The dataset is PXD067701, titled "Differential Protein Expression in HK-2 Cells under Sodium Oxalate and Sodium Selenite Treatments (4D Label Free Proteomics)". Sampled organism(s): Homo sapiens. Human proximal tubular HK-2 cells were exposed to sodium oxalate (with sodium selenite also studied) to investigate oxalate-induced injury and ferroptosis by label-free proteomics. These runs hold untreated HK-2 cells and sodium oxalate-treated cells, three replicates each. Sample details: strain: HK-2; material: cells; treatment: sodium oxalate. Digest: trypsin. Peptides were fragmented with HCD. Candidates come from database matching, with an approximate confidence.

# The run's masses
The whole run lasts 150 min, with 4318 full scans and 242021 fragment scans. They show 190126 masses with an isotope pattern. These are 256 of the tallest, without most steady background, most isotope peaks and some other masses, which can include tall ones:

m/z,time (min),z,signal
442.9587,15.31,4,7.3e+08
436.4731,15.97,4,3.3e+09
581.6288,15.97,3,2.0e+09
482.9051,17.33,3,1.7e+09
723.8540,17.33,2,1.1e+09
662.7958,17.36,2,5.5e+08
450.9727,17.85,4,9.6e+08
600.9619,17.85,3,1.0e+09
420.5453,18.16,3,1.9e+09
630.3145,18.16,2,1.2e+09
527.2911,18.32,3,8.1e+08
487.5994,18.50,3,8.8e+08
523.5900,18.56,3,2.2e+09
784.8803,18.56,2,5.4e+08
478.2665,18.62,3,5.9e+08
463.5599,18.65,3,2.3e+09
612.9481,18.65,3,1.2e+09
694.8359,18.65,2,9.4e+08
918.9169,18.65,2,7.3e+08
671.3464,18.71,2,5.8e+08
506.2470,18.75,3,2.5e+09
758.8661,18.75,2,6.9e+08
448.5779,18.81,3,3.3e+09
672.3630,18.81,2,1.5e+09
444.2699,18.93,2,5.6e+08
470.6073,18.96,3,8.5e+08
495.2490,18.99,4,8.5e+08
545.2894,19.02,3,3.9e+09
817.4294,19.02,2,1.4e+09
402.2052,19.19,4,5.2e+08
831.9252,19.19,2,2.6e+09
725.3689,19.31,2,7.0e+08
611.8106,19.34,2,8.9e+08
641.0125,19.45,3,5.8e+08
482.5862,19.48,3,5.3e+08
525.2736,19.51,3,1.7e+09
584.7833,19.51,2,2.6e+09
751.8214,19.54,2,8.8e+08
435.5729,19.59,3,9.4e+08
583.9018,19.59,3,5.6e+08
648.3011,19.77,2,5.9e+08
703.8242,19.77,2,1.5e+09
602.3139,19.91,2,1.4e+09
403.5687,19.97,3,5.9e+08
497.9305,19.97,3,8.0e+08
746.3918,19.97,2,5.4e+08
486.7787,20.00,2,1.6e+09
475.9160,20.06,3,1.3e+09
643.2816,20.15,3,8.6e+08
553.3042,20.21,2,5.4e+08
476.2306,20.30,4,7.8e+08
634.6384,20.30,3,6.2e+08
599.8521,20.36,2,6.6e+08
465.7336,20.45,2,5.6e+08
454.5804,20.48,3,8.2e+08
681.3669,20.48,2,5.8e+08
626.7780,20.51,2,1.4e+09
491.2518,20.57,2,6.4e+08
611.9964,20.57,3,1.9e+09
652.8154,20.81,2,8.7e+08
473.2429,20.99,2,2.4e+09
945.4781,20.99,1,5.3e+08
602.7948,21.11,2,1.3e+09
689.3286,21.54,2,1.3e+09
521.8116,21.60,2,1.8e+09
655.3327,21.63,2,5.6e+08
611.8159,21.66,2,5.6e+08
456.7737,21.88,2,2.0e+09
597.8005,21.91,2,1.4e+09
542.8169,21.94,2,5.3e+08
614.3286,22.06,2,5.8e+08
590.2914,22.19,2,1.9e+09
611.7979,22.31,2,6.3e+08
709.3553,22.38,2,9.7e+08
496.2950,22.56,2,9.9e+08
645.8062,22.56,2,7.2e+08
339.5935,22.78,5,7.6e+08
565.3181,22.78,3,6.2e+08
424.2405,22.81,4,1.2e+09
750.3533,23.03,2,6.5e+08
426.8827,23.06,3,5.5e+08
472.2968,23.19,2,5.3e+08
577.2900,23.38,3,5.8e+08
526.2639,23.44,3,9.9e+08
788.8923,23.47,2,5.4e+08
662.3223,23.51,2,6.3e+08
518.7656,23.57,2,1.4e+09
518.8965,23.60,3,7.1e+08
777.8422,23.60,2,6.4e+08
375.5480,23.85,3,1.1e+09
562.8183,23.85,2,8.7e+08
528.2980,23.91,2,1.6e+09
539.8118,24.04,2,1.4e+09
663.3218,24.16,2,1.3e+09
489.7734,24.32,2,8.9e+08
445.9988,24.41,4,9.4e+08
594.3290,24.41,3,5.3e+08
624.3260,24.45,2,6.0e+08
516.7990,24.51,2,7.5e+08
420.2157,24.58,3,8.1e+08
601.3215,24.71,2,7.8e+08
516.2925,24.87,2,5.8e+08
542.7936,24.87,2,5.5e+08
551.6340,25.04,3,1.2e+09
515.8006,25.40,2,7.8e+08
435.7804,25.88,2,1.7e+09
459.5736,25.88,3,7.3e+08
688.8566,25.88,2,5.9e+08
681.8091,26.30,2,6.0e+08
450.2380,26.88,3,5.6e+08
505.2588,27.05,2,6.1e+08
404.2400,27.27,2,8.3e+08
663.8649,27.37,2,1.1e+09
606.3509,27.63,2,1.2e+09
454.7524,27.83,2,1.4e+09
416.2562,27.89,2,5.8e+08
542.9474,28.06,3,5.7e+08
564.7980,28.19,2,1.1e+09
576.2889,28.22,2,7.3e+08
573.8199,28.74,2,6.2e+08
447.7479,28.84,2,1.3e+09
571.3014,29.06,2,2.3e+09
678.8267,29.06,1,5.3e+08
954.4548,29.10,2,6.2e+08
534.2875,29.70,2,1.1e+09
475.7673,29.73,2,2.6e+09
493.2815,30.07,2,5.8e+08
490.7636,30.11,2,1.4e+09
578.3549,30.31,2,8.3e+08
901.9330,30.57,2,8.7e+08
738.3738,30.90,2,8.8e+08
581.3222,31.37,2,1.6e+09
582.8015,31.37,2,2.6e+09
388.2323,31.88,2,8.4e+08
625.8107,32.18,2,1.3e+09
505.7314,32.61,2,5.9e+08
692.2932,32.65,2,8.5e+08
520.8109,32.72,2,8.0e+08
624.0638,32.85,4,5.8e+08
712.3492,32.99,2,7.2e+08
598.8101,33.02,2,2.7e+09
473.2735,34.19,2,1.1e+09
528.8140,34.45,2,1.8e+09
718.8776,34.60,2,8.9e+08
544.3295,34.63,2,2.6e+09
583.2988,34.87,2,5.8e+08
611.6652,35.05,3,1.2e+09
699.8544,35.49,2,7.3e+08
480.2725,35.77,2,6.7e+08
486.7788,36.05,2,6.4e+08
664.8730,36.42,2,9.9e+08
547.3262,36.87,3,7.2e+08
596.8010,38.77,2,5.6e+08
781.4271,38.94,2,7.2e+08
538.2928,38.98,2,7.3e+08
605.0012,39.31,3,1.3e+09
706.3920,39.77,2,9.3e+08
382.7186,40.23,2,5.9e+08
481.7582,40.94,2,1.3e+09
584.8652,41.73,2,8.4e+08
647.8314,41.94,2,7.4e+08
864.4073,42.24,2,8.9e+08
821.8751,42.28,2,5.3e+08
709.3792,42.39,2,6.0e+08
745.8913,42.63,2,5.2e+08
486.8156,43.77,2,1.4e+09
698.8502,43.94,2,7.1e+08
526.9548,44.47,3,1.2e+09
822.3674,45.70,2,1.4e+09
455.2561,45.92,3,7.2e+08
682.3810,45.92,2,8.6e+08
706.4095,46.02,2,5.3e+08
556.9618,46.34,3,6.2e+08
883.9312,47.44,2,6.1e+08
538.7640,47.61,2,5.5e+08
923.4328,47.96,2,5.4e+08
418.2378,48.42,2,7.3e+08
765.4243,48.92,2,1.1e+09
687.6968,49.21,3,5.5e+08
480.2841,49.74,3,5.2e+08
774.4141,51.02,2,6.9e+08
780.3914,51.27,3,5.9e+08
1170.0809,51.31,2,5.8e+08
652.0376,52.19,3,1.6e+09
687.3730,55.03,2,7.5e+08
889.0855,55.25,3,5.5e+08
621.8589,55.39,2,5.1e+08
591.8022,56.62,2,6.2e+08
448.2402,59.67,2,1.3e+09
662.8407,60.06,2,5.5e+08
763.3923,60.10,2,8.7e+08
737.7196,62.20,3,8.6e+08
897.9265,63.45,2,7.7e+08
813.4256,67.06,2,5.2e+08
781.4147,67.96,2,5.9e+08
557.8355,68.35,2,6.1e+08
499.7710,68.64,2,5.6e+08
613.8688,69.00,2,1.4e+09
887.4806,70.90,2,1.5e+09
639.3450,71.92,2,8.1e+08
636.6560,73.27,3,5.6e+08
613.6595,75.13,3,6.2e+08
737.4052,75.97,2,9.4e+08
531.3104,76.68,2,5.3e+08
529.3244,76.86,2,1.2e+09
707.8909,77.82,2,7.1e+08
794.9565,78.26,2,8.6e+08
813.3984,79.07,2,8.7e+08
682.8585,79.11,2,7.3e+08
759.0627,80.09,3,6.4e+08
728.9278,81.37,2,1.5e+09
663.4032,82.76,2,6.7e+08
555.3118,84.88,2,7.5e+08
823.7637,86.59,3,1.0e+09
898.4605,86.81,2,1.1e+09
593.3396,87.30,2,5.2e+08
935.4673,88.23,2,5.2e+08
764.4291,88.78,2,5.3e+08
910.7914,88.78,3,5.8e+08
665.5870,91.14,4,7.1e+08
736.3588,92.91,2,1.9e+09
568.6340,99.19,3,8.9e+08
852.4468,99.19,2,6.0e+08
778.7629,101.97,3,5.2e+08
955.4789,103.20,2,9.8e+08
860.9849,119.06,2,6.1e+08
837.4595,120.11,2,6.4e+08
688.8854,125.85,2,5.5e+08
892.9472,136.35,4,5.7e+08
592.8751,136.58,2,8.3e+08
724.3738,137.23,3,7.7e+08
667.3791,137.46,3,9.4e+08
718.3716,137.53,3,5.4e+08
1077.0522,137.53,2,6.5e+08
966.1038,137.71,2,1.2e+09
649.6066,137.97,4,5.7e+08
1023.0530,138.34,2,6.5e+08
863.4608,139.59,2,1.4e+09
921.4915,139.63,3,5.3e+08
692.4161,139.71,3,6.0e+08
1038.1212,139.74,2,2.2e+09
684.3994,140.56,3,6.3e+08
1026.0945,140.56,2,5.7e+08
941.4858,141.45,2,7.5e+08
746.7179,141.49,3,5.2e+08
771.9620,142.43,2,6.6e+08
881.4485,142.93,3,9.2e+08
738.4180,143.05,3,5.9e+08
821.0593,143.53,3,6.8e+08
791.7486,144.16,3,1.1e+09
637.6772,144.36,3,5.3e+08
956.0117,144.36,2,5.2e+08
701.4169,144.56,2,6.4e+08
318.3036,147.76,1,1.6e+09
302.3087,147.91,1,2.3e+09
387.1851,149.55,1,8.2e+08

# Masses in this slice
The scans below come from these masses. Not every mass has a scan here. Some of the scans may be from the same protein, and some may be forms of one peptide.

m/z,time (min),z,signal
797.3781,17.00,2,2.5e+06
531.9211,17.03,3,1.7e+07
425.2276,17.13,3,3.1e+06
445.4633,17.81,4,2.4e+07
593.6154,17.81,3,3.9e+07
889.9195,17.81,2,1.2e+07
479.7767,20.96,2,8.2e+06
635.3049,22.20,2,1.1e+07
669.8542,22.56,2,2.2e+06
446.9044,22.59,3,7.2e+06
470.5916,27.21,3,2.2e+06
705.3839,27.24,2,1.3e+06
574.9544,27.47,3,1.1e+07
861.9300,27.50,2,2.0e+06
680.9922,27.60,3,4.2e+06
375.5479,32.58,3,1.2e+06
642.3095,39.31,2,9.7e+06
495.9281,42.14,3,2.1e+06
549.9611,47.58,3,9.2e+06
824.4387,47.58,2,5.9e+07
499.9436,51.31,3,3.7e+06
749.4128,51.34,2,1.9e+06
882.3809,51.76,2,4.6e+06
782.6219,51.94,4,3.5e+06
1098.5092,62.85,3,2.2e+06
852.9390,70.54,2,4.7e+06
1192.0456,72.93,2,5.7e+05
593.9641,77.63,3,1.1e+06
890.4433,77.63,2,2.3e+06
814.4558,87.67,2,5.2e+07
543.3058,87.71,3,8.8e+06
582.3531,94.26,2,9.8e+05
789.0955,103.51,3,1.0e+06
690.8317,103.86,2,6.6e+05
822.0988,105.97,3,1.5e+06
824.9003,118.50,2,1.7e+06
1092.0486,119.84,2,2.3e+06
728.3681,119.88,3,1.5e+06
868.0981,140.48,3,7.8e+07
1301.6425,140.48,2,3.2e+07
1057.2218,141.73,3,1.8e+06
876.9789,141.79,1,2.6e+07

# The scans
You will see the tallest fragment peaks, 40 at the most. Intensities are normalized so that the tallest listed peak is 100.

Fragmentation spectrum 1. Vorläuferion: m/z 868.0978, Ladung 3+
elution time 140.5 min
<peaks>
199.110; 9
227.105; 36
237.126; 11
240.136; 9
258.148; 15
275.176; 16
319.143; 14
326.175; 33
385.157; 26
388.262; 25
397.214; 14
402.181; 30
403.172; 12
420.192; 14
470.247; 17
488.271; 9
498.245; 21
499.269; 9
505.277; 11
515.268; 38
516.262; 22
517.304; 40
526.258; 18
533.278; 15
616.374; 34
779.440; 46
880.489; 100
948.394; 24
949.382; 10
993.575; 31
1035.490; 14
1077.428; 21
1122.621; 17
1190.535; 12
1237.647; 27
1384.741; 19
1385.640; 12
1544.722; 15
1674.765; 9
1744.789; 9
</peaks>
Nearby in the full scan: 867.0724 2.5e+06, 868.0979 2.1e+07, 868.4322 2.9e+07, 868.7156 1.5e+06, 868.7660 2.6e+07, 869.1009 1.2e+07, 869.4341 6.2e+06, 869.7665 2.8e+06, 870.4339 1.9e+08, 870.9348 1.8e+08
Matches: {"GNFTLPEVAEC[+57.0215]FDEITYVELQK": 0.99}
Protein: Heterogeneous nuclear ribonucleoprotein U (HNRNPU, Q00839)
Peak labels:
199.11 int PE-CO
227.11 int PE
258.15 y2-NH3
275.18 y2
319.14 b3
326.18 int PEV
388.26 y3
397.21 int PEVA
402.18 b4-H2O
420.19 b4
515.27 b5-H2O
517.30 y4
526.26 int PEVAE
533.28 b5
616.37 y5
779.44 y6
880.49 y7
993.58 y8
1122.62 y9
1237.65 y10

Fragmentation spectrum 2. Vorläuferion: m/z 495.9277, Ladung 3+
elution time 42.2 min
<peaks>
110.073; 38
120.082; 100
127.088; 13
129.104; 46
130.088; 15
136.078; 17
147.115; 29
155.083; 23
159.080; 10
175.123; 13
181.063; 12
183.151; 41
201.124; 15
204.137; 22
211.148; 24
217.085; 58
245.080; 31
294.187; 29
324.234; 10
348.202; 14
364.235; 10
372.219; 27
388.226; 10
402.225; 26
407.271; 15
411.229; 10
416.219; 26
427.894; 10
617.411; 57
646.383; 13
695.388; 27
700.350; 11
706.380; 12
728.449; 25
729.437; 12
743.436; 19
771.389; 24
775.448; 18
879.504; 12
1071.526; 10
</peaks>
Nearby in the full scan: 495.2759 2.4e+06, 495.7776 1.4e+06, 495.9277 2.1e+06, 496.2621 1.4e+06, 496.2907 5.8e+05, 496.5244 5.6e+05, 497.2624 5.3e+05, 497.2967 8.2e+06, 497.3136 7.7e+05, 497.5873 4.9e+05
Matches: {"FGPINSVAFHPDGK": 0.90}
Protein: Eukaryotic translation initiation factor 3 subunit I (EIF3I, Q13347)
Peak labels:
110.07 imm(H)
120.08 imm(F)
129.10 y1-H2O
130.09 y1-NH3
147.12 y1
204.14 y2
416.22 y4
427.89 y12+++
700.35 y6
771.39 y7
1071.53 y10

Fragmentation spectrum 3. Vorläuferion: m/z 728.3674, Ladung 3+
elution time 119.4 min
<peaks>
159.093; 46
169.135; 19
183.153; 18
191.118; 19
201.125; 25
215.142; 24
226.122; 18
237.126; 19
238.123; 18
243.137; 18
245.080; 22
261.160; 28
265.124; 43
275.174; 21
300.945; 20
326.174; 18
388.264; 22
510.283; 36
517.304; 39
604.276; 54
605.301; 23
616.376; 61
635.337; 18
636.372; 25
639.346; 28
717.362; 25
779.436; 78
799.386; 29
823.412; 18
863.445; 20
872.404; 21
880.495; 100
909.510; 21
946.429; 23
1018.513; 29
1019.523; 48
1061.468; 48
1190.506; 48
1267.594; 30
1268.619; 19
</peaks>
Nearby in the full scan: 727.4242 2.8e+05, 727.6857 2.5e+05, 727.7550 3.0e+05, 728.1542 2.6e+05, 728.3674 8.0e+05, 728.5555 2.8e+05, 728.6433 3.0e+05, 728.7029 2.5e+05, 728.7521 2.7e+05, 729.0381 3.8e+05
Against scan 1, the neutral mass is about 419.19 Da lighter. Recurring here: that scan's y2, y3, y4, y5, y6 and y7.
Matches: {"LPEVAEC[+57.0215]FDEITYVELQK": 0.98}
Protein: Heterogeneous nuclear ribonucleoprotein U (HNRNPU, Q00839)
Peak labels:
183.15 a2
275.17 y2
326.17 int PEV
388.26 y3
510.28 b5
517.30 y4
616.38 y5
639.35 b6
779.44 y6
799.39 b7
863.45 y7-NH3
880.50 y7
946.43 b8
1061.47 b9
1190.51 b10

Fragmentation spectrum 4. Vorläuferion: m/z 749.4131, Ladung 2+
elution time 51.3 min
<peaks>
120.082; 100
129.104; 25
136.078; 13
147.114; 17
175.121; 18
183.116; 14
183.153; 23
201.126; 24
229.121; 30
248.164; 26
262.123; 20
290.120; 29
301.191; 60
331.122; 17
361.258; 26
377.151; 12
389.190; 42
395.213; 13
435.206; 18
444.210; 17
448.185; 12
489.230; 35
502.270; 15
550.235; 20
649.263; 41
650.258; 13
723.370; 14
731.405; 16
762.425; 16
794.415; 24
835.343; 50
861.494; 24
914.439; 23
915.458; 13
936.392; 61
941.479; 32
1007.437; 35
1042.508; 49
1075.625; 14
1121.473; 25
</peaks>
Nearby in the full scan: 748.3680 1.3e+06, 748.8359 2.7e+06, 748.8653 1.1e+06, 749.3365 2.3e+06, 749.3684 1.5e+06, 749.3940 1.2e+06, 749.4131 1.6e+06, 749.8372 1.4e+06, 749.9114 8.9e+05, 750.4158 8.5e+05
Matches: {"SSFTTIVTYHLTK": 0.75}
Protein: Dolichyl-diphosphooligosaccharide--protein glycosyltransferase subunit STT3A (STT3A, P46977), if the peptide is right
Peak labels:
120.08 imm(F)
129.10 y1-H2O
136.08 imm(Y)
147.11 y1
248.16 y2
762.43 y6
861.49 y7
1075.63 y9

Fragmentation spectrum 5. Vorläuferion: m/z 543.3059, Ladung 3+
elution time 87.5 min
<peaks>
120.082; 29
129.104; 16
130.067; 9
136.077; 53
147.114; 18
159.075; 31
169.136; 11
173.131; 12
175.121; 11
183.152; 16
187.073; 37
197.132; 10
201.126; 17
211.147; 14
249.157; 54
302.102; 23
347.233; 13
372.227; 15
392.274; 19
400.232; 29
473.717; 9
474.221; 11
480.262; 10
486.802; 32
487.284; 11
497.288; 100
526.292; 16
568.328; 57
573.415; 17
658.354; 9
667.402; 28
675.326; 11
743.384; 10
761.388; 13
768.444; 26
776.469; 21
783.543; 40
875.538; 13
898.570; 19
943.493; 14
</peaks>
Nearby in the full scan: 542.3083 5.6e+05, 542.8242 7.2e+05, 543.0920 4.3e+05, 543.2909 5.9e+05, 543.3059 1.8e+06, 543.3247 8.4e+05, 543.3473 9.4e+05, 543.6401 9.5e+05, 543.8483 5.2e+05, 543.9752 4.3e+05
Matches: {"SGPTSLFAVTVAPPGAR": 0.90}
Protein: Heterogeneous nuclear ribonucleoprotein U (HNRNPU, Q00839)
Peak labels:
120.08 imm(F)
175.12 y1
400.23 y4
480.26 y5-NH3
497.29 y5
568.33 y6
667.40 y7
743.38 b8-H2O
761.39 b8
768.44 y8
943.49 b10-H2O

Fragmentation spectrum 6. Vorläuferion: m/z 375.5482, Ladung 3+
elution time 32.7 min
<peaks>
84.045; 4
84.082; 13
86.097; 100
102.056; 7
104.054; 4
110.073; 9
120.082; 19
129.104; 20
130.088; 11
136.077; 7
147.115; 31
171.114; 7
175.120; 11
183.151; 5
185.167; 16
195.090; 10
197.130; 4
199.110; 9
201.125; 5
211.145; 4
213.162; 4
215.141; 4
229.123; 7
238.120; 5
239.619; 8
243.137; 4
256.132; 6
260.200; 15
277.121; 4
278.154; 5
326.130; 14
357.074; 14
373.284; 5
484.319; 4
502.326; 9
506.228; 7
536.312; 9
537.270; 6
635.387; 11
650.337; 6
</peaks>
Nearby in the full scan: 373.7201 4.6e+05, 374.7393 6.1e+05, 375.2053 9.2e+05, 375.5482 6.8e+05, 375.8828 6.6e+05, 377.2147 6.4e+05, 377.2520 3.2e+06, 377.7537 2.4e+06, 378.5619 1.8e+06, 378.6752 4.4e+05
Matches: {"GHMPTVELLK": 0.99}
Protein: PCI domain-containing protein 2 (PCID2, Q5JVF3)
Peak labels:
84.05 imm(E-H2O)
84.08 imm(K-NH3)
86.10 imm(L/I)
102.06 imm(E)
104.05 imm(M)
110.07 imm(H)
129.10 y1-H2O
130.09 y1-NH3
147.12 y1
171.11 int PT-CO
195.09 b2
199.11 int PT
201.13 int TV
215.14 int EL-CO
243.14 int EL
260.20 y2
326.13 b3
373.28 y3
484.32 y4-H2O
502.33 y4
506.23 b5-H2O

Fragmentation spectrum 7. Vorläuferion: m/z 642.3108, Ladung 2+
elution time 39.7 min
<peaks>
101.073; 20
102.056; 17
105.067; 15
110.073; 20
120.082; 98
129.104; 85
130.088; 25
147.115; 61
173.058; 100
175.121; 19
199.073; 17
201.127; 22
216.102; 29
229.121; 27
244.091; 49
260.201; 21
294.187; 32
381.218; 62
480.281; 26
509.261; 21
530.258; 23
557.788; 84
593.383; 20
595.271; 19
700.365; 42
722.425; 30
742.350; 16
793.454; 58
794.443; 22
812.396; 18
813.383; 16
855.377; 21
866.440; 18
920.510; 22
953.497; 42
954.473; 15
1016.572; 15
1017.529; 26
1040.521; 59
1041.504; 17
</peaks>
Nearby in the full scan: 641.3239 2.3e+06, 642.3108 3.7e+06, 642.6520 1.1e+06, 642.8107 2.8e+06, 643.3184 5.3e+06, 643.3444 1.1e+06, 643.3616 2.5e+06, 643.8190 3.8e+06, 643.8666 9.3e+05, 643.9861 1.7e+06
Matches: {"DGASC[+57.0215]AELVSFK": 0.99}
Protein: PCI domain-containing protein 2 (PCID2, Q5JVF3)
Peak labels:
102.06 imm(E)
120.08 imm(F)
129.10 y1-H2O
130.09 y1-NH3
147.12 y1
173.06 b2
216.10 a3
294.19 y2
381.22 y3
480.28 y4
722.43 y6
793.45 y7
953.50 y8
1040.52 y9

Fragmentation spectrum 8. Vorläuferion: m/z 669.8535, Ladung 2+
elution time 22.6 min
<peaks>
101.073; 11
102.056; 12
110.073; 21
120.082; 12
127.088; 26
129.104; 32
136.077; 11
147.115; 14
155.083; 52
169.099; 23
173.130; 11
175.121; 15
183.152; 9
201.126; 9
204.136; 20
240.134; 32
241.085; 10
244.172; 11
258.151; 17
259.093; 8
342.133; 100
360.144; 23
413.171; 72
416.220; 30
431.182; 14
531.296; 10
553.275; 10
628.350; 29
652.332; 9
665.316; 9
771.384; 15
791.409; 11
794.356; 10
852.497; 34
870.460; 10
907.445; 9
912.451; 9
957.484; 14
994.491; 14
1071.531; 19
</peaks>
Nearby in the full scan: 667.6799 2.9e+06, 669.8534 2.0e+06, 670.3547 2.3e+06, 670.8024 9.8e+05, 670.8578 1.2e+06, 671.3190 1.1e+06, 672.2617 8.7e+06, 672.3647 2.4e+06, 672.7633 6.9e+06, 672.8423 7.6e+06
Compared with scan 2, the neutral mass is about 147.07 Da lighter. The peaks in common include that scan's y1, y2, y4, y7 and y10. Moved by the same mass: scan 2's y6 to 553.28 (y5 here).
Matches: {"GPINSVAFHPDGK": 0.99}
Protein: Eukaryotic translation initiation factor 3 subunit I (EIF3I, Q13347)
Peak labels:
110.07 imm(H)
120.08 imm(F)
127.09 a2
129.10 y1-H2O
147.12 y1
155.08 b2
204.14 y2
416.22 y4
553.28 y5
771.38 y7
870.46 y8
957.48 y9
1071.53 y10

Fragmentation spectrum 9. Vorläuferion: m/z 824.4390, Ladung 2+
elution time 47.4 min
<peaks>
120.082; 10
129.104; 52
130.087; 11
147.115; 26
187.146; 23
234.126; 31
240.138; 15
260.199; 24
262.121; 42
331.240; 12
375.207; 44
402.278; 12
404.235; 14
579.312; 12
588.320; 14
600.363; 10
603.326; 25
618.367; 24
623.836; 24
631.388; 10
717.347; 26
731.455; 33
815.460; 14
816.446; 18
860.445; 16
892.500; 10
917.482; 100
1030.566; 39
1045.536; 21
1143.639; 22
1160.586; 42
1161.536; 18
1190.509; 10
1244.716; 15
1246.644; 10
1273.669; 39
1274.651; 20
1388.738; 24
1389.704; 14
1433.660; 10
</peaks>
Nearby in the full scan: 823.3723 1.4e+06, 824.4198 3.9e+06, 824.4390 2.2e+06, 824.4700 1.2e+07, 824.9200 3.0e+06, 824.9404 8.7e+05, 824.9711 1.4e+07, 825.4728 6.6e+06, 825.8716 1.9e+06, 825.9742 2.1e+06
Matches: {"NFILDQTNVSAAAQR": 0.99}
Protein: Heterogeneous nuclear ribonucleoprotein U (HNRNPU, Q00839)
Peak labels:
120.08 imm(F)
234.13 a2
262.12 b2
375.21 b3
603.33 b5
816.45 y8
917.48 y9
1045.54 b9
1160.59 y11
1273.67 y12
1274.65 b12

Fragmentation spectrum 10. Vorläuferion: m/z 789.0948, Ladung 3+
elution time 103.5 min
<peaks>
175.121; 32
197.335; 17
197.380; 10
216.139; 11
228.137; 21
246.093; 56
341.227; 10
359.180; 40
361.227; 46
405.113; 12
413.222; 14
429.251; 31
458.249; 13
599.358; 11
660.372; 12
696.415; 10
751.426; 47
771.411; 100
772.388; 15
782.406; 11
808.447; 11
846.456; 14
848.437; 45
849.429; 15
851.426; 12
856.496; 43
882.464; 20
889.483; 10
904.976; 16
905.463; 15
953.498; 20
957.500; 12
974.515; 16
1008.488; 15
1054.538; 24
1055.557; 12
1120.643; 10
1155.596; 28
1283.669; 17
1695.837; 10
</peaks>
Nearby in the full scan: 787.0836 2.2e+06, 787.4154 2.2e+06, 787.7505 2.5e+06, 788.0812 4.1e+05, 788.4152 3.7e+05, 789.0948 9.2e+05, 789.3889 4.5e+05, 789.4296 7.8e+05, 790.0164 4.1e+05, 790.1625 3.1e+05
Matches: {"MNLVVIPDSLQTTAMPQTLHR": 0.99}
Protein: Immunoglobulin superfamily member 3 (IGSF3, O75054)
Peak labels:
175.12 y1
228.14 int NL
246.09 b2
359.18 b3
458.25 b4
751.43 y6
848.44 y15++
882.46 b8
904.98 y16++
953.50 y8
1054.54 y9
1155.60 y10
1283.67 y11
1695.84 y15

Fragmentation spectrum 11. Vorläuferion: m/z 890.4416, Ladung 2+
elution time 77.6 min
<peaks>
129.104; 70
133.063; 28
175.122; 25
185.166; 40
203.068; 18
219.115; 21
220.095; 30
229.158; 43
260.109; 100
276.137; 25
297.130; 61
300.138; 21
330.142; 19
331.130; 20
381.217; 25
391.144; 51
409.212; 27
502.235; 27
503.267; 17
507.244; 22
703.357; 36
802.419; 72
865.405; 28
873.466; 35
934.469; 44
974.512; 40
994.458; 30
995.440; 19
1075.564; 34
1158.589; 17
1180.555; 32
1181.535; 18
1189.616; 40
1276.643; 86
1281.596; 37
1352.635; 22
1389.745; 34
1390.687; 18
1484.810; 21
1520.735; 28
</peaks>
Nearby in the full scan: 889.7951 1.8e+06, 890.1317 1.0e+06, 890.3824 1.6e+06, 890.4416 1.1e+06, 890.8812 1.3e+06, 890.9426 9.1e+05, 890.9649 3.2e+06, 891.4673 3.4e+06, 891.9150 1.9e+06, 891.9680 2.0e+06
Matches: {"VC[+57.0215]MLSNTTAVAEAWAR": 0.99}
Protein: Tubulin alpha-1C chain (TUBA1C, Q9BQE3)
Peak labels:
175.12 y1
260.11 b2
391.14 b3
503.27 y4
703.36 y6
802.42 y7
873.47 y8
974.51 y9
1075.56 y10
1189.62 y11
1276.64 y12
1389.75 y13
1520.74 y14

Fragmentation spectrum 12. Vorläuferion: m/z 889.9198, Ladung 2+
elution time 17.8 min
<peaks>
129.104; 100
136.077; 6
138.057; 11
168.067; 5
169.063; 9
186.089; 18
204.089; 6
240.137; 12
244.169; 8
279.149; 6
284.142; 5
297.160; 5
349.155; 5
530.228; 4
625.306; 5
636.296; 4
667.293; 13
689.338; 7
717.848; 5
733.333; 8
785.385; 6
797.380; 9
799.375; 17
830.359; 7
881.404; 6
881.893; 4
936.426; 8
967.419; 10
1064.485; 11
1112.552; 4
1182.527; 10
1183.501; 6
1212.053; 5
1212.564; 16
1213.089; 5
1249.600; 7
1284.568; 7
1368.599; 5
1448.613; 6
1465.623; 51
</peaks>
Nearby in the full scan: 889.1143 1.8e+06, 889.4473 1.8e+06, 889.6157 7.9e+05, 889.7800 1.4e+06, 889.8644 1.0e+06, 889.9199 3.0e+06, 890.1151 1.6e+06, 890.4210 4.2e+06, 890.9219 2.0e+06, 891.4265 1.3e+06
Matches: {"GQKPWSQHYHQGYY": 0.99}
Protein: Heterogeneous nuclear ribonucleoprotein U (HNRNPU, Q00839)
Peak labels:
136.08 imm(Y)
169.06 b2-NH3
186.09 b2
284.14 int PW
297.16 b3-NH3
349.16 int QGY
530.23 y4
625.31 b10++
636.30 int PWSQH
667.29 y5
689.34 b11++
717.85 b12++
733.33 y11++
797.38 y12++
799.38 b13++
830.36 y6
881.40 prec-NH3++
967.42 y7
1112.55 b9
1182.53 y9
1249.60 b10
1368.60 y10
1448.61 y11-NH3

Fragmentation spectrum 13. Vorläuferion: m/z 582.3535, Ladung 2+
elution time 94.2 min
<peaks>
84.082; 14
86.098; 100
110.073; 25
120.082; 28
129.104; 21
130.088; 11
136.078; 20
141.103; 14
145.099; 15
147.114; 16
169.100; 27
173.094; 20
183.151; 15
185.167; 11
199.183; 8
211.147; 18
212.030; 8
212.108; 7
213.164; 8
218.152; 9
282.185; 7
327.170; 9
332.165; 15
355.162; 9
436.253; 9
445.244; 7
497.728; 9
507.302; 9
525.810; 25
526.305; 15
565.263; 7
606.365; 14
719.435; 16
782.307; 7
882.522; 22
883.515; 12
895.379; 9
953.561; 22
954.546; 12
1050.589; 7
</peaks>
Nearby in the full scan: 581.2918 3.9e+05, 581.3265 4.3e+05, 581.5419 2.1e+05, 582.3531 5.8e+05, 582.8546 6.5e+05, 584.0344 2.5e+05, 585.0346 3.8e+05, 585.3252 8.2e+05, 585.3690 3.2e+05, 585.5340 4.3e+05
Matches: {"LPAYLVAAFAK": 0.99}
Protein: Nucleolar complex protein 4 homolog (NOC4L, Q9BVI4)
Peak labels:
84.08 imm(K-NH3)
86.10 imm(L/I)
120.08 imm(F)
129.10 y1-H2O
130.09 y1-NH3
136.08 imm(Y)
141.10 int PA-CO
147.11 y1
169.10 int PA
183.15 a2
185.17 int LV-CO
211.15 b2
213.16 int LV
218.15 y2
282.19 b3
332.17 int PAY
436.25 y4
445.24 b4
507.30 y5
525.81 y10++
606.37 y6
719.44 y7
882.52 y8
953.56 y9
1050.59 y10

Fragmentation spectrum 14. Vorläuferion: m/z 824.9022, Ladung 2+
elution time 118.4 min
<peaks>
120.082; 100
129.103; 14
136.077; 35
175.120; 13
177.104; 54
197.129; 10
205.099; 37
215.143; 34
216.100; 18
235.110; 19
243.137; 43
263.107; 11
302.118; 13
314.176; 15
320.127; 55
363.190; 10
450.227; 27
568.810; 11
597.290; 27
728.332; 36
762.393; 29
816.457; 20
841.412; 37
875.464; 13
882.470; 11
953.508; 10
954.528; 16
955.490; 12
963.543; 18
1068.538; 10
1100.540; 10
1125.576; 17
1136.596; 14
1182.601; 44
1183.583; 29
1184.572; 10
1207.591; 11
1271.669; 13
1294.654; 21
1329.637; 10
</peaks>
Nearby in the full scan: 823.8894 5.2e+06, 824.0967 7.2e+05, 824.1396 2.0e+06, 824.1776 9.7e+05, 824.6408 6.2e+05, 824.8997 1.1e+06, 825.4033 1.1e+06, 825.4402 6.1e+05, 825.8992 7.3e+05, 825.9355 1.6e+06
Matches: {"GFDFGGNIIMFSTDK": 0.99}
Protein: Eukaryotic translation initiation factor 3 subunit I (EIF3I, Q13347)
Peak labels:
120.08 imm(F)
129.10 y1-H2O
177.10 a2
205.10 b2
235.11 int FS
263.11 int FD
302.12 b3-H2O
320.13 b3
363.19 y3
450.23 y4
597.29 y5
728.33 y6
841.41 y7
1068.54 y9
1125.58 y10
1182.60 y11
1329.64 y12

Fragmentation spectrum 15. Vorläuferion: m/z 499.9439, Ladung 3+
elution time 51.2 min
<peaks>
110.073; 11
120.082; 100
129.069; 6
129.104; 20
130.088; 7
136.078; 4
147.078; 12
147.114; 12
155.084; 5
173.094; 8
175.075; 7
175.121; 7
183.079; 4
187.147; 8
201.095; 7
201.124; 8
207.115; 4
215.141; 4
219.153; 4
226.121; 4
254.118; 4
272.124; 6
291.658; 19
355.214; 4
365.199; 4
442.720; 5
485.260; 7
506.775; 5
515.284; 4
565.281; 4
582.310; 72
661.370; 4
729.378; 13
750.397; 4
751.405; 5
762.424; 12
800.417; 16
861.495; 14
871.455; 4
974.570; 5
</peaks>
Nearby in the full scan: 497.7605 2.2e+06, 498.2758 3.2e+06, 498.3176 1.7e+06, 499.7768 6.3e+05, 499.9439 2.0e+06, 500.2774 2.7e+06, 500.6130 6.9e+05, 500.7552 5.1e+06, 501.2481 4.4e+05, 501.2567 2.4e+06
Matches: {"SSFTTIVTYHLTK": 0.99}
Protein: Dolichyl-diphosphooligosaccharide--protein glycosyltransferase subunit STT3A (STT3A, P46977)
Peak labels:
110.07 imm(H)
120.08 imm(F)
129.10 y1-H2O
130.09 y1-NH3
136.08 imm(Y)
147.08 a2
147.11 y1
175.08 b2
187.15 int TI-CO
201.12 int VT
215.14 int TI
661.37 y5
762.42 y6
861.50 y7
974.57 y8

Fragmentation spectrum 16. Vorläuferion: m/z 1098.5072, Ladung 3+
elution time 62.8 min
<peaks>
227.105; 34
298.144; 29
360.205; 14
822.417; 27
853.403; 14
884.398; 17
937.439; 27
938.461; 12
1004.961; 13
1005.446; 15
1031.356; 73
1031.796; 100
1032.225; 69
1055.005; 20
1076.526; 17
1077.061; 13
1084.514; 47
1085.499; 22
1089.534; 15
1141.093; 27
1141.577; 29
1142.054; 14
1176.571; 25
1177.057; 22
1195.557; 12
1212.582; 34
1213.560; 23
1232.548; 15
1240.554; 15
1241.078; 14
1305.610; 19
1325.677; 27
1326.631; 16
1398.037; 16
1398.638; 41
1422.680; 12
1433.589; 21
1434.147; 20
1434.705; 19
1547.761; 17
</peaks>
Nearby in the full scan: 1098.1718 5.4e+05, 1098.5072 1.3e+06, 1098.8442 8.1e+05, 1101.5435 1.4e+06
Matches: {"AEPEAGEEQ[+0.9840]AGDDRDSGGPVLQFDYEAVANR": 0.75, "AEPEAGEEQAGDDRDSGGPVLQ[+0.9840]FDYEAVANR": 0.10}
The peaks do not settle the modification site.
Protein: Ribosomal RNA processing protein 1 homolog A (RRP1, P56182)
Peak labels for the first candidate:
298.14 b3
360.21 y3
822.42 y7
853.40 y16-NH3++
937.44 y8
1031.80 y29+++
1055.01 y19++
1084.51 y9
1176.57 y22++
1195.56 y10-NH3
1212.58 y10
1232.55 y23-NH3++
1241.08 y23++
1305.61 y24++
1325.68 y11
1398.64 y26++
1434.15 y27++

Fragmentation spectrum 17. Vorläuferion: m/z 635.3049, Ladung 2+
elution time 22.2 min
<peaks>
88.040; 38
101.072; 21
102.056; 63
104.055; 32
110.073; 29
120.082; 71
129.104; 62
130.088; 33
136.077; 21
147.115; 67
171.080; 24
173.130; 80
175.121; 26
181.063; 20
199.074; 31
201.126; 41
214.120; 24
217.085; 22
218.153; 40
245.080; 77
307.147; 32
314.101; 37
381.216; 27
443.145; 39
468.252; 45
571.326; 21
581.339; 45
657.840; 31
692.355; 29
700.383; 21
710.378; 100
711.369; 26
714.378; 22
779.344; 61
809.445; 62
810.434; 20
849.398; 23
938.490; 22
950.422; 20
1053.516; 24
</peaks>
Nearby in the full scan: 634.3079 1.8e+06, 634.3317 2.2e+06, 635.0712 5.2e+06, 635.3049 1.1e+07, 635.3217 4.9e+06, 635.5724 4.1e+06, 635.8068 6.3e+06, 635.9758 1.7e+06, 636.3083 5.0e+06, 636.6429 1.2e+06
Matches: {"ESDEVELSYAK": 0.99}
Protein: Heterogeneous nuclear ribonucleoprotein U (HNRNPU, Q00839)
Peak labels:
88.04 imm(D)
102.06 a1
129.10 y1-H2O
130.09 y1-NH3
136.08 imm(Y)
147.12 y1
199.07 b2-H2O
201.13 y2-NH3
217.09 b2
218.15 y2
245.08 int DE
314.10 b3-H2O
381.22 y3
443.15 b4-H2O
468.25 y4
581.34 y5
692.36 y6-H2O
710.38 y6
809.45 y7
938.49 y8
1053.52 y9

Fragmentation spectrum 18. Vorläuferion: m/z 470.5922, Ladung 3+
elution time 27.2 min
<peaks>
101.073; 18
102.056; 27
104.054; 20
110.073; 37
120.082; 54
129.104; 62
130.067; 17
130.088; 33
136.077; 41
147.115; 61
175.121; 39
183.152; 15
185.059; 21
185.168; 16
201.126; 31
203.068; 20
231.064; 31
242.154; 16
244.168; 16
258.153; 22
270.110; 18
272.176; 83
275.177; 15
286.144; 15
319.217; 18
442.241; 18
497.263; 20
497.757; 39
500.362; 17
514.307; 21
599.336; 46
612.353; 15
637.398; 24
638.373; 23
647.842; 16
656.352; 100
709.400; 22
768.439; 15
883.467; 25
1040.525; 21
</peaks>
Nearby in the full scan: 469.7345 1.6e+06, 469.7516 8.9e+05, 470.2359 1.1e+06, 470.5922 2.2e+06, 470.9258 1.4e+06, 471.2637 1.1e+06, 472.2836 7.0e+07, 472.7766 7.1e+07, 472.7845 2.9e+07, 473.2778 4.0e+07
Matches: {"DGIIQDGVHNITK": 0.85}
Protein: ATP-dependent RNA helicase SUPV3L1, mitochondrial (SUPV3L1, Q8IYB8)
Peak labels:
101.07 imm(Q)
110.07 imm(H)
129.10 y1-H2O
130.09 y1-NH3
147.12 y1
286.14 b3
442.24 y8++
497.26 y9-H2O++
497.76 y9-NH3++
612.35 y5
768.44 y7
883.47 y8

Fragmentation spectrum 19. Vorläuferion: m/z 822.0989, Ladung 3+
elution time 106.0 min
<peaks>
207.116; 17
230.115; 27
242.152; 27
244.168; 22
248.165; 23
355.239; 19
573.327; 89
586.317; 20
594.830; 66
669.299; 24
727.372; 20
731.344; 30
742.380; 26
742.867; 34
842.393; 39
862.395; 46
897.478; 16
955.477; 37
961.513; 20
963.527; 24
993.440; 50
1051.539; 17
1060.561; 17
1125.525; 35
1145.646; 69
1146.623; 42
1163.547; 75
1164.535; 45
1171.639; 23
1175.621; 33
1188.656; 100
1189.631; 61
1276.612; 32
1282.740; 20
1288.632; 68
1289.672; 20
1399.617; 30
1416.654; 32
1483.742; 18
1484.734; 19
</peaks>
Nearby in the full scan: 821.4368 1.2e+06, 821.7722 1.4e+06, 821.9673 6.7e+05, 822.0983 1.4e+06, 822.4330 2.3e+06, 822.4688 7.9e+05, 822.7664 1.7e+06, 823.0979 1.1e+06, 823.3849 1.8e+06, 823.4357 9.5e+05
Matches: {"KDC[+57.0215]EVVMMIGLPGAGK[+43.0058]TTWVTK": 0.20, "KDC[+57.0215]EVVMMIGLPGAGKTTWVTK[+43.0058]": 0.15}
The peaks do not settle the modification site.
Protein: Heterogeneous nuclear ribonucleoprotein U (HNRNPU, Q00839), if the peptide is right
Peak labels for the first candidate:
248.17 y2
586.32 y11-NH3++
594.83 y11++
731.34 b6
742.38 b14-H2O++
742.87 b14-NH3++
862.40 b7
963.53 y8
993.44 b8
1163.55 b10
1171.64 y11-NH3
1188.66 y11
1276.61 b11
1483.74 b14-H2O
1484.73 b14-NH3

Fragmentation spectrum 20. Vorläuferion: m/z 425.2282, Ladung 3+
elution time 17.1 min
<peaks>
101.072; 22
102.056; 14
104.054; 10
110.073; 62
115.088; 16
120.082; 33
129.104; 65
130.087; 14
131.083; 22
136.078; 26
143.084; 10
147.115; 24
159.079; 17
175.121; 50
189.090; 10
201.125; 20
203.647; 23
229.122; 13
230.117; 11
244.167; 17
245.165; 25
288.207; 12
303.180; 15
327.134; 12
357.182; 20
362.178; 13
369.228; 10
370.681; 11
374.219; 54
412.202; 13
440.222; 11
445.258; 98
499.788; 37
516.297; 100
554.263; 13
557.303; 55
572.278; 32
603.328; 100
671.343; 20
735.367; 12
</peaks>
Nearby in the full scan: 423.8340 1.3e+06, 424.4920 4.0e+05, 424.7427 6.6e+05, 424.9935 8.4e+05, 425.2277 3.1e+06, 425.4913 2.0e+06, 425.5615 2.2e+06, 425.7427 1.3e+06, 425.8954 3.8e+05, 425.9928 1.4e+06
Matches: {"LDQTNVSAAAQR": 0.99}
Protein: Heterogeneous nuclear ribonucleoprotein U (HNRNPU, Q00839)
Peak labels:
101.07 imm(Q)
115.09 int AA-CO
131.08 int SA-CO
143.08 int AA
159.08 int SA
175.12 y1
201.13 a2
229.12 b2
230.12 int QT
303.18 y2
357.18 b3
374.22 y3
440.22 b4-H2O
445.26 y4
516.30 y5
554.26 b5-H2O
572.28 b5
603.33 y6
671.34 b6

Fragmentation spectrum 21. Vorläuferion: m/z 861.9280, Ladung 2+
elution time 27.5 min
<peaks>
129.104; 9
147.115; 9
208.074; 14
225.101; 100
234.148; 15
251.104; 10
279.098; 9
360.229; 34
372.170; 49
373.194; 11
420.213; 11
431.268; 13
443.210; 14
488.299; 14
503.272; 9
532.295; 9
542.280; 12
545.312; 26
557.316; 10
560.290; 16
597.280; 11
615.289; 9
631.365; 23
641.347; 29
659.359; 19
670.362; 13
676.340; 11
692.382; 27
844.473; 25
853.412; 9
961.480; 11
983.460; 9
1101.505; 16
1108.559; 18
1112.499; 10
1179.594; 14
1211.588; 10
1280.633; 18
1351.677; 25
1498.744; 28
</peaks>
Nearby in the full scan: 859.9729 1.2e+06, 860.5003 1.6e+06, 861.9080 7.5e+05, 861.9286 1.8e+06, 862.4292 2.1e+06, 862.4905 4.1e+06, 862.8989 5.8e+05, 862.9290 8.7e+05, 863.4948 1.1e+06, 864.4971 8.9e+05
Matches: {"SHFATAFYQHLADSK": 0.99}
Protein: Antithrombin-III (SERPINC1, P41361, Bos taurus), a common contaminant
Peak labels:
129.10 y1-H2O
147.12 y1
225.10 b2
234.15 y2
372.17 b3
420.21 y4
443.21 b4
542.28 int YQHL
597.28 b6-H2O
615.29 b6
670.36 y6
676.34 y12++
853.41 prec-NH3++
961.48 y8
1108.56 y9
1179.59 y10
1280.63 y11
1351.68 y12
1498.74 y13

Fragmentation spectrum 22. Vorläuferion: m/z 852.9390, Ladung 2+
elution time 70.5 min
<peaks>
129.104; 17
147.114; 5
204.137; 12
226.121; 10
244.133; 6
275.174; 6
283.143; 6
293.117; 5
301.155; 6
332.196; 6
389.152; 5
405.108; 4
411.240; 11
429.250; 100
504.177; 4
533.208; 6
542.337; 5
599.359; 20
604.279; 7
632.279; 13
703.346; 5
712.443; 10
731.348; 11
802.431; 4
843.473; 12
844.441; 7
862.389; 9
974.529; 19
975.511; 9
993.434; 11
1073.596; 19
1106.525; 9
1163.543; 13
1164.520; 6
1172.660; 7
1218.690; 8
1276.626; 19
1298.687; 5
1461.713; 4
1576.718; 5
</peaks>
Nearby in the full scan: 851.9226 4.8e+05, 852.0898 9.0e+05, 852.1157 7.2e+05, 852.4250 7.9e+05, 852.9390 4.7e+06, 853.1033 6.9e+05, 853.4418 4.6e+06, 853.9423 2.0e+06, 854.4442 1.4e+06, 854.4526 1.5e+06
Matches: {"KDC[+57.0215]EVVMMIGLPGAGK": 0.99}
Protein: Heterogeneous nuclear ribonucleoprotein U (HNRNPU, Q00839)
Peak labels:
129.10 y1-H2O
147.11 y1
204.14 y2
226.12 b2-H2O
244.13 b2
275.17 y3
283.14 int PGAG
332.20 y4
389.15 int C[+57.0215]EV
429.25 y5
533.21 b4
542.34 y6
599.36 y7
604.28 a5
632.28 b5
712.44 y8
731.35 b6
862.39 b7
974.53 y10
993.43 b8
1073.60 y11
1106.53 b9
1163.54 b10
1172.66 y12
1276.63 b11

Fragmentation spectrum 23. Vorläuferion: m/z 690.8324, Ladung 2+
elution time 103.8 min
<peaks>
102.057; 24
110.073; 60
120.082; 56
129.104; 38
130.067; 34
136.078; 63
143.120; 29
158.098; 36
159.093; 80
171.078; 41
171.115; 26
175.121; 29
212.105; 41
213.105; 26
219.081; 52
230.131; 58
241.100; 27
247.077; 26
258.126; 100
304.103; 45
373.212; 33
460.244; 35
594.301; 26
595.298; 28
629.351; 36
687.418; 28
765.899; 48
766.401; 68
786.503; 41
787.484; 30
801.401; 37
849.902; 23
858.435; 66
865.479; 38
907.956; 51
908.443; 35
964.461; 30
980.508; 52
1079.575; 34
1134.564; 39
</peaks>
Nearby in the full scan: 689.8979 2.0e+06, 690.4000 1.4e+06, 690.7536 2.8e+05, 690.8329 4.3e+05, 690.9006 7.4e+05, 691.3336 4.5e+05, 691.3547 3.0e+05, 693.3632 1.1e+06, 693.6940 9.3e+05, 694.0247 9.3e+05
Matches: {"DMGLEDLFSPEK": 0.80}
Protein: Antithrombin-III (SERPINC1, P41361, Bos taurus), a common contaminant, if the peptide is right
Peak labels:
102.06 imm(E)
120.08 imm(F)
129.10 y1-H2O
219.08 a2
247.08 b2
304.10 b3
373.21 y3
460.24 y4
964.46 y8
1134.56 y10

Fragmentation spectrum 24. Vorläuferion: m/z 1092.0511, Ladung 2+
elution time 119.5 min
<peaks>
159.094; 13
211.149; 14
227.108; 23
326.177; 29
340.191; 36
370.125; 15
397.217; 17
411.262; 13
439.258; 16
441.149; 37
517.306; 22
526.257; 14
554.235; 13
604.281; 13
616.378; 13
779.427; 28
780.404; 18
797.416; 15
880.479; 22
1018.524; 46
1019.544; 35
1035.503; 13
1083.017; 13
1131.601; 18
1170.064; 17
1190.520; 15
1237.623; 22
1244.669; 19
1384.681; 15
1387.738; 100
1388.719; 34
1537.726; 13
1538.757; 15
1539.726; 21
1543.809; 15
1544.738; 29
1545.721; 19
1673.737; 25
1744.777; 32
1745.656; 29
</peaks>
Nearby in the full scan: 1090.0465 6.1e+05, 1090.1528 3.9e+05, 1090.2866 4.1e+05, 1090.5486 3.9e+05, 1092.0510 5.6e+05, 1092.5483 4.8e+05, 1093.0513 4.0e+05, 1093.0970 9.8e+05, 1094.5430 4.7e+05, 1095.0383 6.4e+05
Same neutral mass as scan 3, in a different charge state and at about the same time. The peaks in common include scan 3's b10, y4, y5, y6 and y7.
Matches: {"LPEVAEC[+57.0215]FDEITYVELQK": 0.99}
Protein: Heterogeneous nuclear ribonucleoprotein U (HNRNPU, Q00839)
Peak labels:
211.15 b2
340.19 b3
411.26 a4
439.26 b4
517.31 y4
526.26 int PEVAE
616.38 y5
779.43 y6
880.48 y7
1035.50 y17++
1083.02 prec-H2O++
1190.52 b10
1237.62 y10
1384.68 y11
1544.74 y12
1744.78 y14

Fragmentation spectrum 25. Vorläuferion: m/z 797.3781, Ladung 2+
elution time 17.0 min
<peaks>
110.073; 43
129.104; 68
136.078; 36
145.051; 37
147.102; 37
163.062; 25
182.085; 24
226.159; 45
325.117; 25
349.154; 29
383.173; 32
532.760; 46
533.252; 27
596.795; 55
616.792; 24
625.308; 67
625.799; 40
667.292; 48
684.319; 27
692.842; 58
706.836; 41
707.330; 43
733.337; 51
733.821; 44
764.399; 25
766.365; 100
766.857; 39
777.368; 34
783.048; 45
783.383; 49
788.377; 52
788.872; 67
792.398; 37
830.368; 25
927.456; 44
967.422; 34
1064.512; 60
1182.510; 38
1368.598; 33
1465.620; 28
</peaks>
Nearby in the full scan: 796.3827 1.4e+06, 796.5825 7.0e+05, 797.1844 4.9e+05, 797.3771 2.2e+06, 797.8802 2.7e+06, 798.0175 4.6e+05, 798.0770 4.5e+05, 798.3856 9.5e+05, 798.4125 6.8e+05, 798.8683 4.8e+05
Against scan 12, this peptide measures about 185.08 Da lighter. Shared peaks include scan 12's y5, y6, y7, y9, y10 and y11++. Shifted by that mass, divided by the ion's charge: that scan's b9 to 927.46 (b7 here), b10 to 1064.51 (b8 here), b10++ to 532.76 (b8++ here), b11++ to 596.80 (b9++ here), b12++ to 625.31 (b10++ here).
Matches: {"KPWSQHYHQGYY": 0.99}
Protein: Heterogeneous nuclear ribonucleoprotein U (HNRNPU, Q00839)
Peak labels:
110.07 imm(H)
136.08 imm(Y)
182.09 y1
226.16 b2
349.15 int QGY
532.76 b8++
596.80 b9++
616.79 b10-NH3++
625.31 b10++
667.29 y5
706.84 b11++
733.34 y11++
764.40 b6
788.38 prec-H2O++
788.87 prec-NH3++
830.37 y6
927.46 b7
967.42 y7
1064.51 b8
1182.51 y9
1368.60 y10
1465.62 y11

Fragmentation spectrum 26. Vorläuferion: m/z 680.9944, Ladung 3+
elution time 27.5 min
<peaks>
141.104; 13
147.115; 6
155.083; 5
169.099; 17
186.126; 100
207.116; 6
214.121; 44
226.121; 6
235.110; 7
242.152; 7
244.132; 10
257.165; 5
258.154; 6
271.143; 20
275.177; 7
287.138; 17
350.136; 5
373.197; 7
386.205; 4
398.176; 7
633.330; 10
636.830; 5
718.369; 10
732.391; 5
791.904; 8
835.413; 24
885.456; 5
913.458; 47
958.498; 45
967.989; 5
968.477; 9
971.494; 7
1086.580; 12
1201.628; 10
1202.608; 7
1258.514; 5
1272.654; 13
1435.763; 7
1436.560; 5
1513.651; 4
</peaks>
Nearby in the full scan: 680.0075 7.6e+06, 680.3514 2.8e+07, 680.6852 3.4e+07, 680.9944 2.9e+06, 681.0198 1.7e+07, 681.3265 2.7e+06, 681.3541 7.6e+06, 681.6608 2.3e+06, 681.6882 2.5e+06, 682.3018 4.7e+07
Matches: {"LQAALDDEEAGGRPAMEPGN": 0.30}
Protein: Heterogeneous nuclear ribonucleoprotein U (HNRNPU, Q00839), if the peptide is right
Peak labels:
242.15 b2
287.14 y3

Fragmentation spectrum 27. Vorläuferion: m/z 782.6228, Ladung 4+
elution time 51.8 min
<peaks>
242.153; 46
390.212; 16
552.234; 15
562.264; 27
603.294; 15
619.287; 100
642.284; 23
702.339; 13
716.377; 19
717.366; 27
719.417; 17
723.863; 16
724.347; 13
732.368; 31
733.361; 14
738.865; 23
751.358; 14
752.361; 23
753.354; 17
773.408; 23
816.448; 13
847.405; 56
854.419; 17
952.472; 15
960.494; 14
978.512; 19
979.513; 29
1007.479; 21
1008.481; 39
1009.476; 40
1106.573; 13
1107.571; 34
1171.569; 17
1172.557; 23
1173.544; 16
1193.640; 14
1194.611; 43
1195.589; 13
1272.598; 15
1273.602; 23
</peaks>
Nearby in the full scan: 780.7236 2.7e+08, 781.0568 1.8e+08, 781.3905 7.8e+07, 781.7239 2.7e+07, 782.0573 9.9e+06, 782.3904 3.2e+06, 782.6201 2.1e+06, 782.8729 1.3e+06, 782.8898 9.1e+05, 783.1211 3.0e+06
Matches: {"LQAALDDEEAGGRPAMEPGN[+0.9840]GSLDLGGDSAGR": 0.25}
Protein: Heterogeneous nuclear ribonucleoprotein U (HNRNPU, Q00839), if the peptide is right
Peak labels:
242.15 b2
390.21 y4
562.26 y6
619.29 y7
732.37 y8
738.87 b15-H2O++
847.41 y9
960.49 y10

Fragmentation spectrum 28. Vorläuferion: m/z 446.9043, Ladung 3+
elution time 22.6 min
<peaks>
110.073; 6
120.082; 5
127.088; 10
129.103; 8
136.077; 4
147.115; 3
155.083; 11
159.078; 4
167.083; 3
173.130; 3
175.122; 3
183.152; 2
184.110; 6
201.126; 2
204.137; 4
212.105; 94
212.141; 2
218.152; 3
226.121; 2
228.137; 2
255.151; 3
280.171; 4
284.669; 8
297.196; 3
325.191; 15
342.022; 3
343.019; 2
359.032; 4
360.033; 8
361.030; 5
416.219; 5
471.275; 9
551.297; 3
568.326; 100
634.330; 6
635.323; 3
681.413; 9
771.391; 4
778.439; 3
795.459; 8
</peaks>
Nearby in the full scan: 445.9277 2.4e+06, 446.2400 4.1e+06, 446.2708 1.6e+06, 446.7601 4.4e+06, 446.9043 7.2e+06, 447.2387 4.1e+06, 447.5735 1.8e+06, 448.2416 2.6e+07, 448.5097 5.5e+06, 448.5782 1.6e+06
Same neutral mass as scan 8, in a different charge state and at about the same time. Recurring here: that scan's b2, y1, y2, y4 and y7.
Matches: {"GPINSVAFHPDGK": 0.75}
Protein: Eukaryotic translation initiation factor 3 subunit I (EIF3I, Q13347), if the peptide is right
Peak labels:
110.07 imm(H)
120.08 imm(F)
127.09 a2
129.10 y1-H2O
147.12 y1
155.08 b2
204.14 y2
416.22 y4
551.30 b6-NH3
771.39 y7

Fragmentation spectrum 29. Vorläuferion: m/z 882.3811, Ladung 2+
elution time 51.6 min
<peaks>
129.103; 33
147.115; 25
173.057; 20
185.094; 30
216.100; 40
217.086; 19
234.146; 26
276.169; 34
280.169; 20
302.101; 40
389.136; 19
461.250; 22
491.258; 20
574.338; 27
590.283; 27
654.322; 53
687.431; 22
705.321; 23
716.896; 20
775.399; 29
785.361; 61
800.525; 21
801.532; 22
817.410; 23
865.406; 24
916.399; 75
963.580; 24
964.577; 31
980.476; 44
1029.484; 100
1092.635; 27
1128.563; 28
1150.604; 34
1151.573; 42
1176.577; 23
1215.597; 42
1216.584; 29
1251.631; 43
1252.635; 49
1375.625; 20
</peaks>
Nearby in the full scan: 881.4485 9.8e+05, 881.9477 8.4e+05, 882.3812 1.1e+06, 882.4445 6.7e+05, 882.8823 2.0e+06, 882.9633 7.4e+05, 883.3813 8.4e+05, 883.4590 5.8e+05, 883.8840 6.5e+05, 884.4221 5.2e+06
Matches: {"DGESC[+57.0215]SVLMMYQESK": 0.99}
Protein: Antithrombin-III (SERPINC1, P41361, Bos taurus), a common contaminant
Peak labels:
129.10 y1-H2O
147.12 y1
173.06 b2
234.15 y2
302.10 b3
389.14 b4
491.26 y4
654.32 y5
785.36 y6
916.40 y7
1029.48 y8
1128.56 y9
1215.60 y10
1375.63 y11

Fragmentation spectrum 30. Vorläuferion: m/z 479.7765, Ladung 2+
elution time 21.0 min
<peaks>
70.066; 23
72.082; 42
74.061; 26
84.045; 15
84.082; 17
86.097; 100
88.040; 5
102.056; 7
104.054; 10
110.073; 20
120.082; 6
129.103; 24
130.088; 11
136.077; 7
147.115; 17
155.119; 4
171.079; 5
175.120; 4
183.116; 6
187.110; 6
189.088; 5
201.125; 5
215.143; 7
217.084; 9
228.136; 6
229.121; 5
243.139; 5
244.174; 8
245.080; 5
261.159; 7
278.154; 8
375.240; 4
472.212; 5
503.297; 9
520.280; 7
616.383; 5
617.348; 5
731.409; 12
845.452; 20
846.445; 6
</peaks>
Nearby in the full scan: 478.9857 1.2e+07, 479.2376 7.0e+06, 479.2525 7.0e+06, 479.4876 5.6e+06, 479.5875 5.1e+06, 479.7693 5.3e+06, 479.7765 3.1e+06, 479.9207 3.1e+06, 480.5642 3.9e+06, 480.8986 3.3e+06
Matches: {"INDIQLSR": 0.99}
Protein: Eukaryotic translation initiation factor 3 subunit I (EIF3I, Q13347)
Peak labels:
84.05 imm(Q-NH3)
86.10 imm(L/I)
88.04 imm(D)
175.12 y1
228.14 b2
375.24 y3
503.30 y4
616.38 y5
731.41 y6
845.45 y7

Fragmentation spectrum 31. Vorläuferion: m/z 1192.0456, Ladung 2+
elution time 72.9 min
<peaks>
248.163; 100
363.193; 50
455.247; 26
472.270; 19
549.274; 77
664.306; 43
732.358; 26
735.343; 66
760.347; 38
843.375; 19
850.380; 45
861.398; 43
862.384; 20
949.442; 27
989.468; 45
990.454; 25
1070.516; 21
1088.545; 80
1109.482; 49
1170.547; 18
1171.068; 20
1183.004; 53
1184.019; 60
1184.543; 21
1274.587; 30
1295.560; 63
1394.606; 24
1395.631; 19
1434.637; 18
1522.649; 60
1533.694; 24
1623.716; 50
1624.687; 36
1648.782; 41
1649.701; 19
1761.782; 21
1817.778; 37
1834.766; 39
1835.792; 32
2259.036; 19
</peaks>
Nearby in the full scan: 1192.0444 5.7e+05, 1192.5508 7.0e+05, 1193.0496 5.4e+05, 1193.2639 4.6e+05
Matches: {"LGTYMGHTGAVWC[+57.0215]VDADWDTK": 0.99}
Protein: Eukaryotic translation initiation factor 3 subunit I (EIF3I, Q13347)
Peak labels:
248.16 y2
363.19 y3
549.27 y4
664.31 y5
732.36 a7
735.34 y6
760.35 b7
843.38 b8-H2O
850.38 y7
861.40 b8
949.44 y8
989.47 b10
1070.52 b11-H2O
1088.55 b11
1109.48 y9
1183.00 prec-H2O++
1274.59 b12
1295.56 y10
1394.61 y11
1434.64 b13
1522.65 y13
1533.69 b14
1623.72 y14
1817.78 y16
1834.77 b17

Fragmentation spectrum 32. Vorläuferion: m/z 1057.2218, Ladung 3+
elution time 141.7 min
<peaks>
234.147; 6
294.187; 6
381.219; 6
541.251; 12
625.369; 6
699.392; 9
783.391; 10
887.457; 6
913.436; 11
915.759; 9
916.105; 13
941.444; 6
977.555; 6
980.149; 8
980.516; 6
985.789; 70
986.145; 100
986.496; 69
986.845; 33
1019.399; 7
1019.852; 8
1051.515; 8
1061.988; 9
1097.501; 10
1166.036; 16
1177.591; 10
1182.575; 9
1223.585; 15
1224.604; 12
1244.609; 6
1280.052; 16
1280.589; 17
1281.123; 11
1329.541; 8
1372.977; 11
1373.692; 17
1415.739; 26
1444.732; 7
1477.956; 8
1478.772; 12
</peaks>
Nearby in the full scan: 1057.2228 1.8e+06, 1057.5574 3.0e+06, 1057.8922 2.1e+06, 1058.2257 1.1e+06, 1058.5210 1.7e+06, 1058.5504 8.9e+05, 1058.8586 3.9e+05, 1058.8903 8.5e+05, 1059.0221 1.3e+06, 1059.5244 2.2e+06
Matches: {"LTPISVLDHALESLDNLRPGDC[+57.0215]IVC[+57.0215]FSK": 0.60}
Protein: ATP-dependent RNA helicase SUPV3L1, mitochondrial (SUPV3L1, Q8IYB8), if the peptide is right
Peak labels:
234.15 y2
294.19 b3-H2O
381.22 y3
541.25 y4
783.39 y13++
913.44 y7
1223.59 y21++

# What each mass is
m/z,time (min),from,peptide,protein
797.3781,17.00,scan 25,KPWSQHYHQGYY,HNRNPU
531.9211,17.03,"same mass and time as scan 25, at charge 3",KPWSQHYHQGYY,HNRNPU
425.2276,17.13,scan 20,LDQTNVSAAAQR,HNRNPU
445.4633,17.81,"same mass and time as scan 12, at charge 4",GQKPWSQHYHQGYY,HNRNPU
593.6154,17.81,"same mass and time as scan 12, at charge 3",GQKPWSQHYHQGYY,HNRNPU
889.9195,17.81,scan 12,GQKPWSQHYHQGYY,HNRNPU
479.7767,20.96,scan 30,INDIQLSR,EIF3I
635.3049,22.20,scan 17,ESDEVELSYAK,HNRNPU
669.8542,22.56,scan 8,GPINSVAFHPDGK,EIF3I
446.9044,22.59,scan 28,GPINSVAFHPDGK (uncertain),"EIF3I, if the peptide is right"
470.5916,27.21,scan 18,DGIIQDGVHNITK,SUPV3L1
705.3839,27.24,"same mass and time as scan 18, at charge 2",DGIIQDGVHNITK,SUPV3L1
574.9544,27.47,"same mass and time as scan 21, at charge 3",SHFATAFYQHLADSK,"SERPINC1 of Bos taurus, a contaminant"
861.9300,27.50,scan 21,SHFATAFYQHLADSK,"SERPINC1 of Bos taurus, a contaminant"
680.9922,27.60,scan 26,LQAALDDEEAGGRPAMEPGN (only a guess),"HNRNPU, if the peptide is right"
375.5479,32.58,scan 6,GHMPTVELLK,PCID2
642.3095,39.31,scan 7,DGASC[+57.0215]AELVSFK,PCID2
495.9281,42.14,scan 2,FGPINSVAFHPDGK,EIF3I
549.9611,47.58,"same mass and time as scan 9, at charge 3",NFILDQTNVSAAAQR,HNRNPU
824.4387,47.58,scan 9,NFILDQTNVSAAAQR,HNRNPU
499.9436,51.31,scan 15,SSFTTIVTYHLTK,STT3A
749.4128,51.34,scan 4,SSFTTIVTYHLTK (uncertain),"STT3A, if the peptide is right"
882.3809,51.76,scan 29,DGESC[+57.0215]SVLMMYQESK,"SERPINC1 of Bos taurus, a contaminant"
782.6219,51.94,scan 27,LQAALDDEEAGGRPAMEPGN[+0.9840]GSLDLGGDSAGR (only a guess),"HNRNPU, if the peptide is right"
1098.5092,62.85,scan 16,AEPEAGEEQ[+0.9840]AGDDRDSGGPVLQFDYEAVANR (site uncertain),RRP1
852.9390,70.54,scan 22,KDC[+57.0215]EVVMMIGLPGAGK,HNRNPU
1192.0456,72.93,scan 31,LGTYMGHTGAVWC[+57.0215]VDADWDTK,EIF3I
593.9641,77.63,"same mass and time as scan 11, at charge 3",VC[+57.0215]MLSNTTAVAEAWAR,TUBA1C
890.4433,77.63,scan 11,VC[+57.0215]MLSNTTAVAEAWAR,TUBA1C
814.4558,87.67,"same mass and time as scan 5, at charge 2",SGPTSLFAVTVAPPGAR,HNRNPU
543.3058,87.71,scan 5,SGPTSLFAVTVAPPGAR,HNRNPU
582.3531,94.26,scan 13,LPAYLVAAFAK,NOC4L
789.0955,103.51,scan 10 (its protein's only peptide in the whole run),MNLVVIPDSLQTTAMPQTLHR,IGSF3 (rests on one peptide)
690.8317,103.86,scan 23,DMGLEDLFSPEK (uncertain),"SERPINC1 of Bos taurus, a contaminant, if the peptide is right"
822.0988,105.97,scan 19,KDC[+57.0215]EVVMMIGLPGAGK[+43.0058]TTWVTK (only a guess),"HNRNPU, if the peptide is right"
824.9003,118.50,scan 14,GFDFGGNIIMFSTDK,EIF3I
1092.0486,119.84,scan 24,LPEVAEC[+57.0215]FDEITYVELQK,HNRNPU
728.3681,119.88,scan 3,LPEVAEC[+57.0215]FDEITYVELQK,HNRNPU
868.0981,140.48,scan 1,GNFTLPEVAEC[+57.0215]FDEITYVELQK,HNRNPU
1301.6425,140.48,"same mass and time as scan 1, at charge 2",GNFTLPEVAEC[+57.0215]FDEITYVELQK,HNRNPU
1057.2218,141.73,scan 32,LTPISVLDHALESLDNLRPGDC[+57.0215]IVC[+57.0215]FSK (uncertain),"SUPV3L1, if the peptide is right"
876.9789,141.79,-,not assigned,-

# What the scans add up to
- Scans 1, 3, 5, 9, 12, 17, 20, 22, 24 and 25: 9 peptides of Heterogeneous nuclear ribonucleoprotein U (HNRNPU, Q00839). These scans cover residues 188-204, 413-423, 495-510, 576-590, 638-659 and 812-825 of its 825 residues. Scans 19, 26 and 27 may belong here too.
- Scans 2, 8, 14, 30 and 31: 5 peptides of Eukaryotic translation initiation factor 3 subunit I (EIF3I, Q13347). These scans cover residues 45-65, 100-114, 191-198 and 285-298 of its 325 residues. Scan 28 may belong here too.
- Scans 6 and 7: 2 peptides of PCI domain-containing protein 2 (PCID2, Q5JVF3). These scans cover residues 21-32 and 263-272 of its 399 residues.
- Scans 21 and 29: 2 peptides of Antithrombin-III (SERPINC1, P41361, Bos taurus), a common contaminant. These scans cover residues 89-103 and 276-290 of its 465 residues. Scan 23 may belong here too.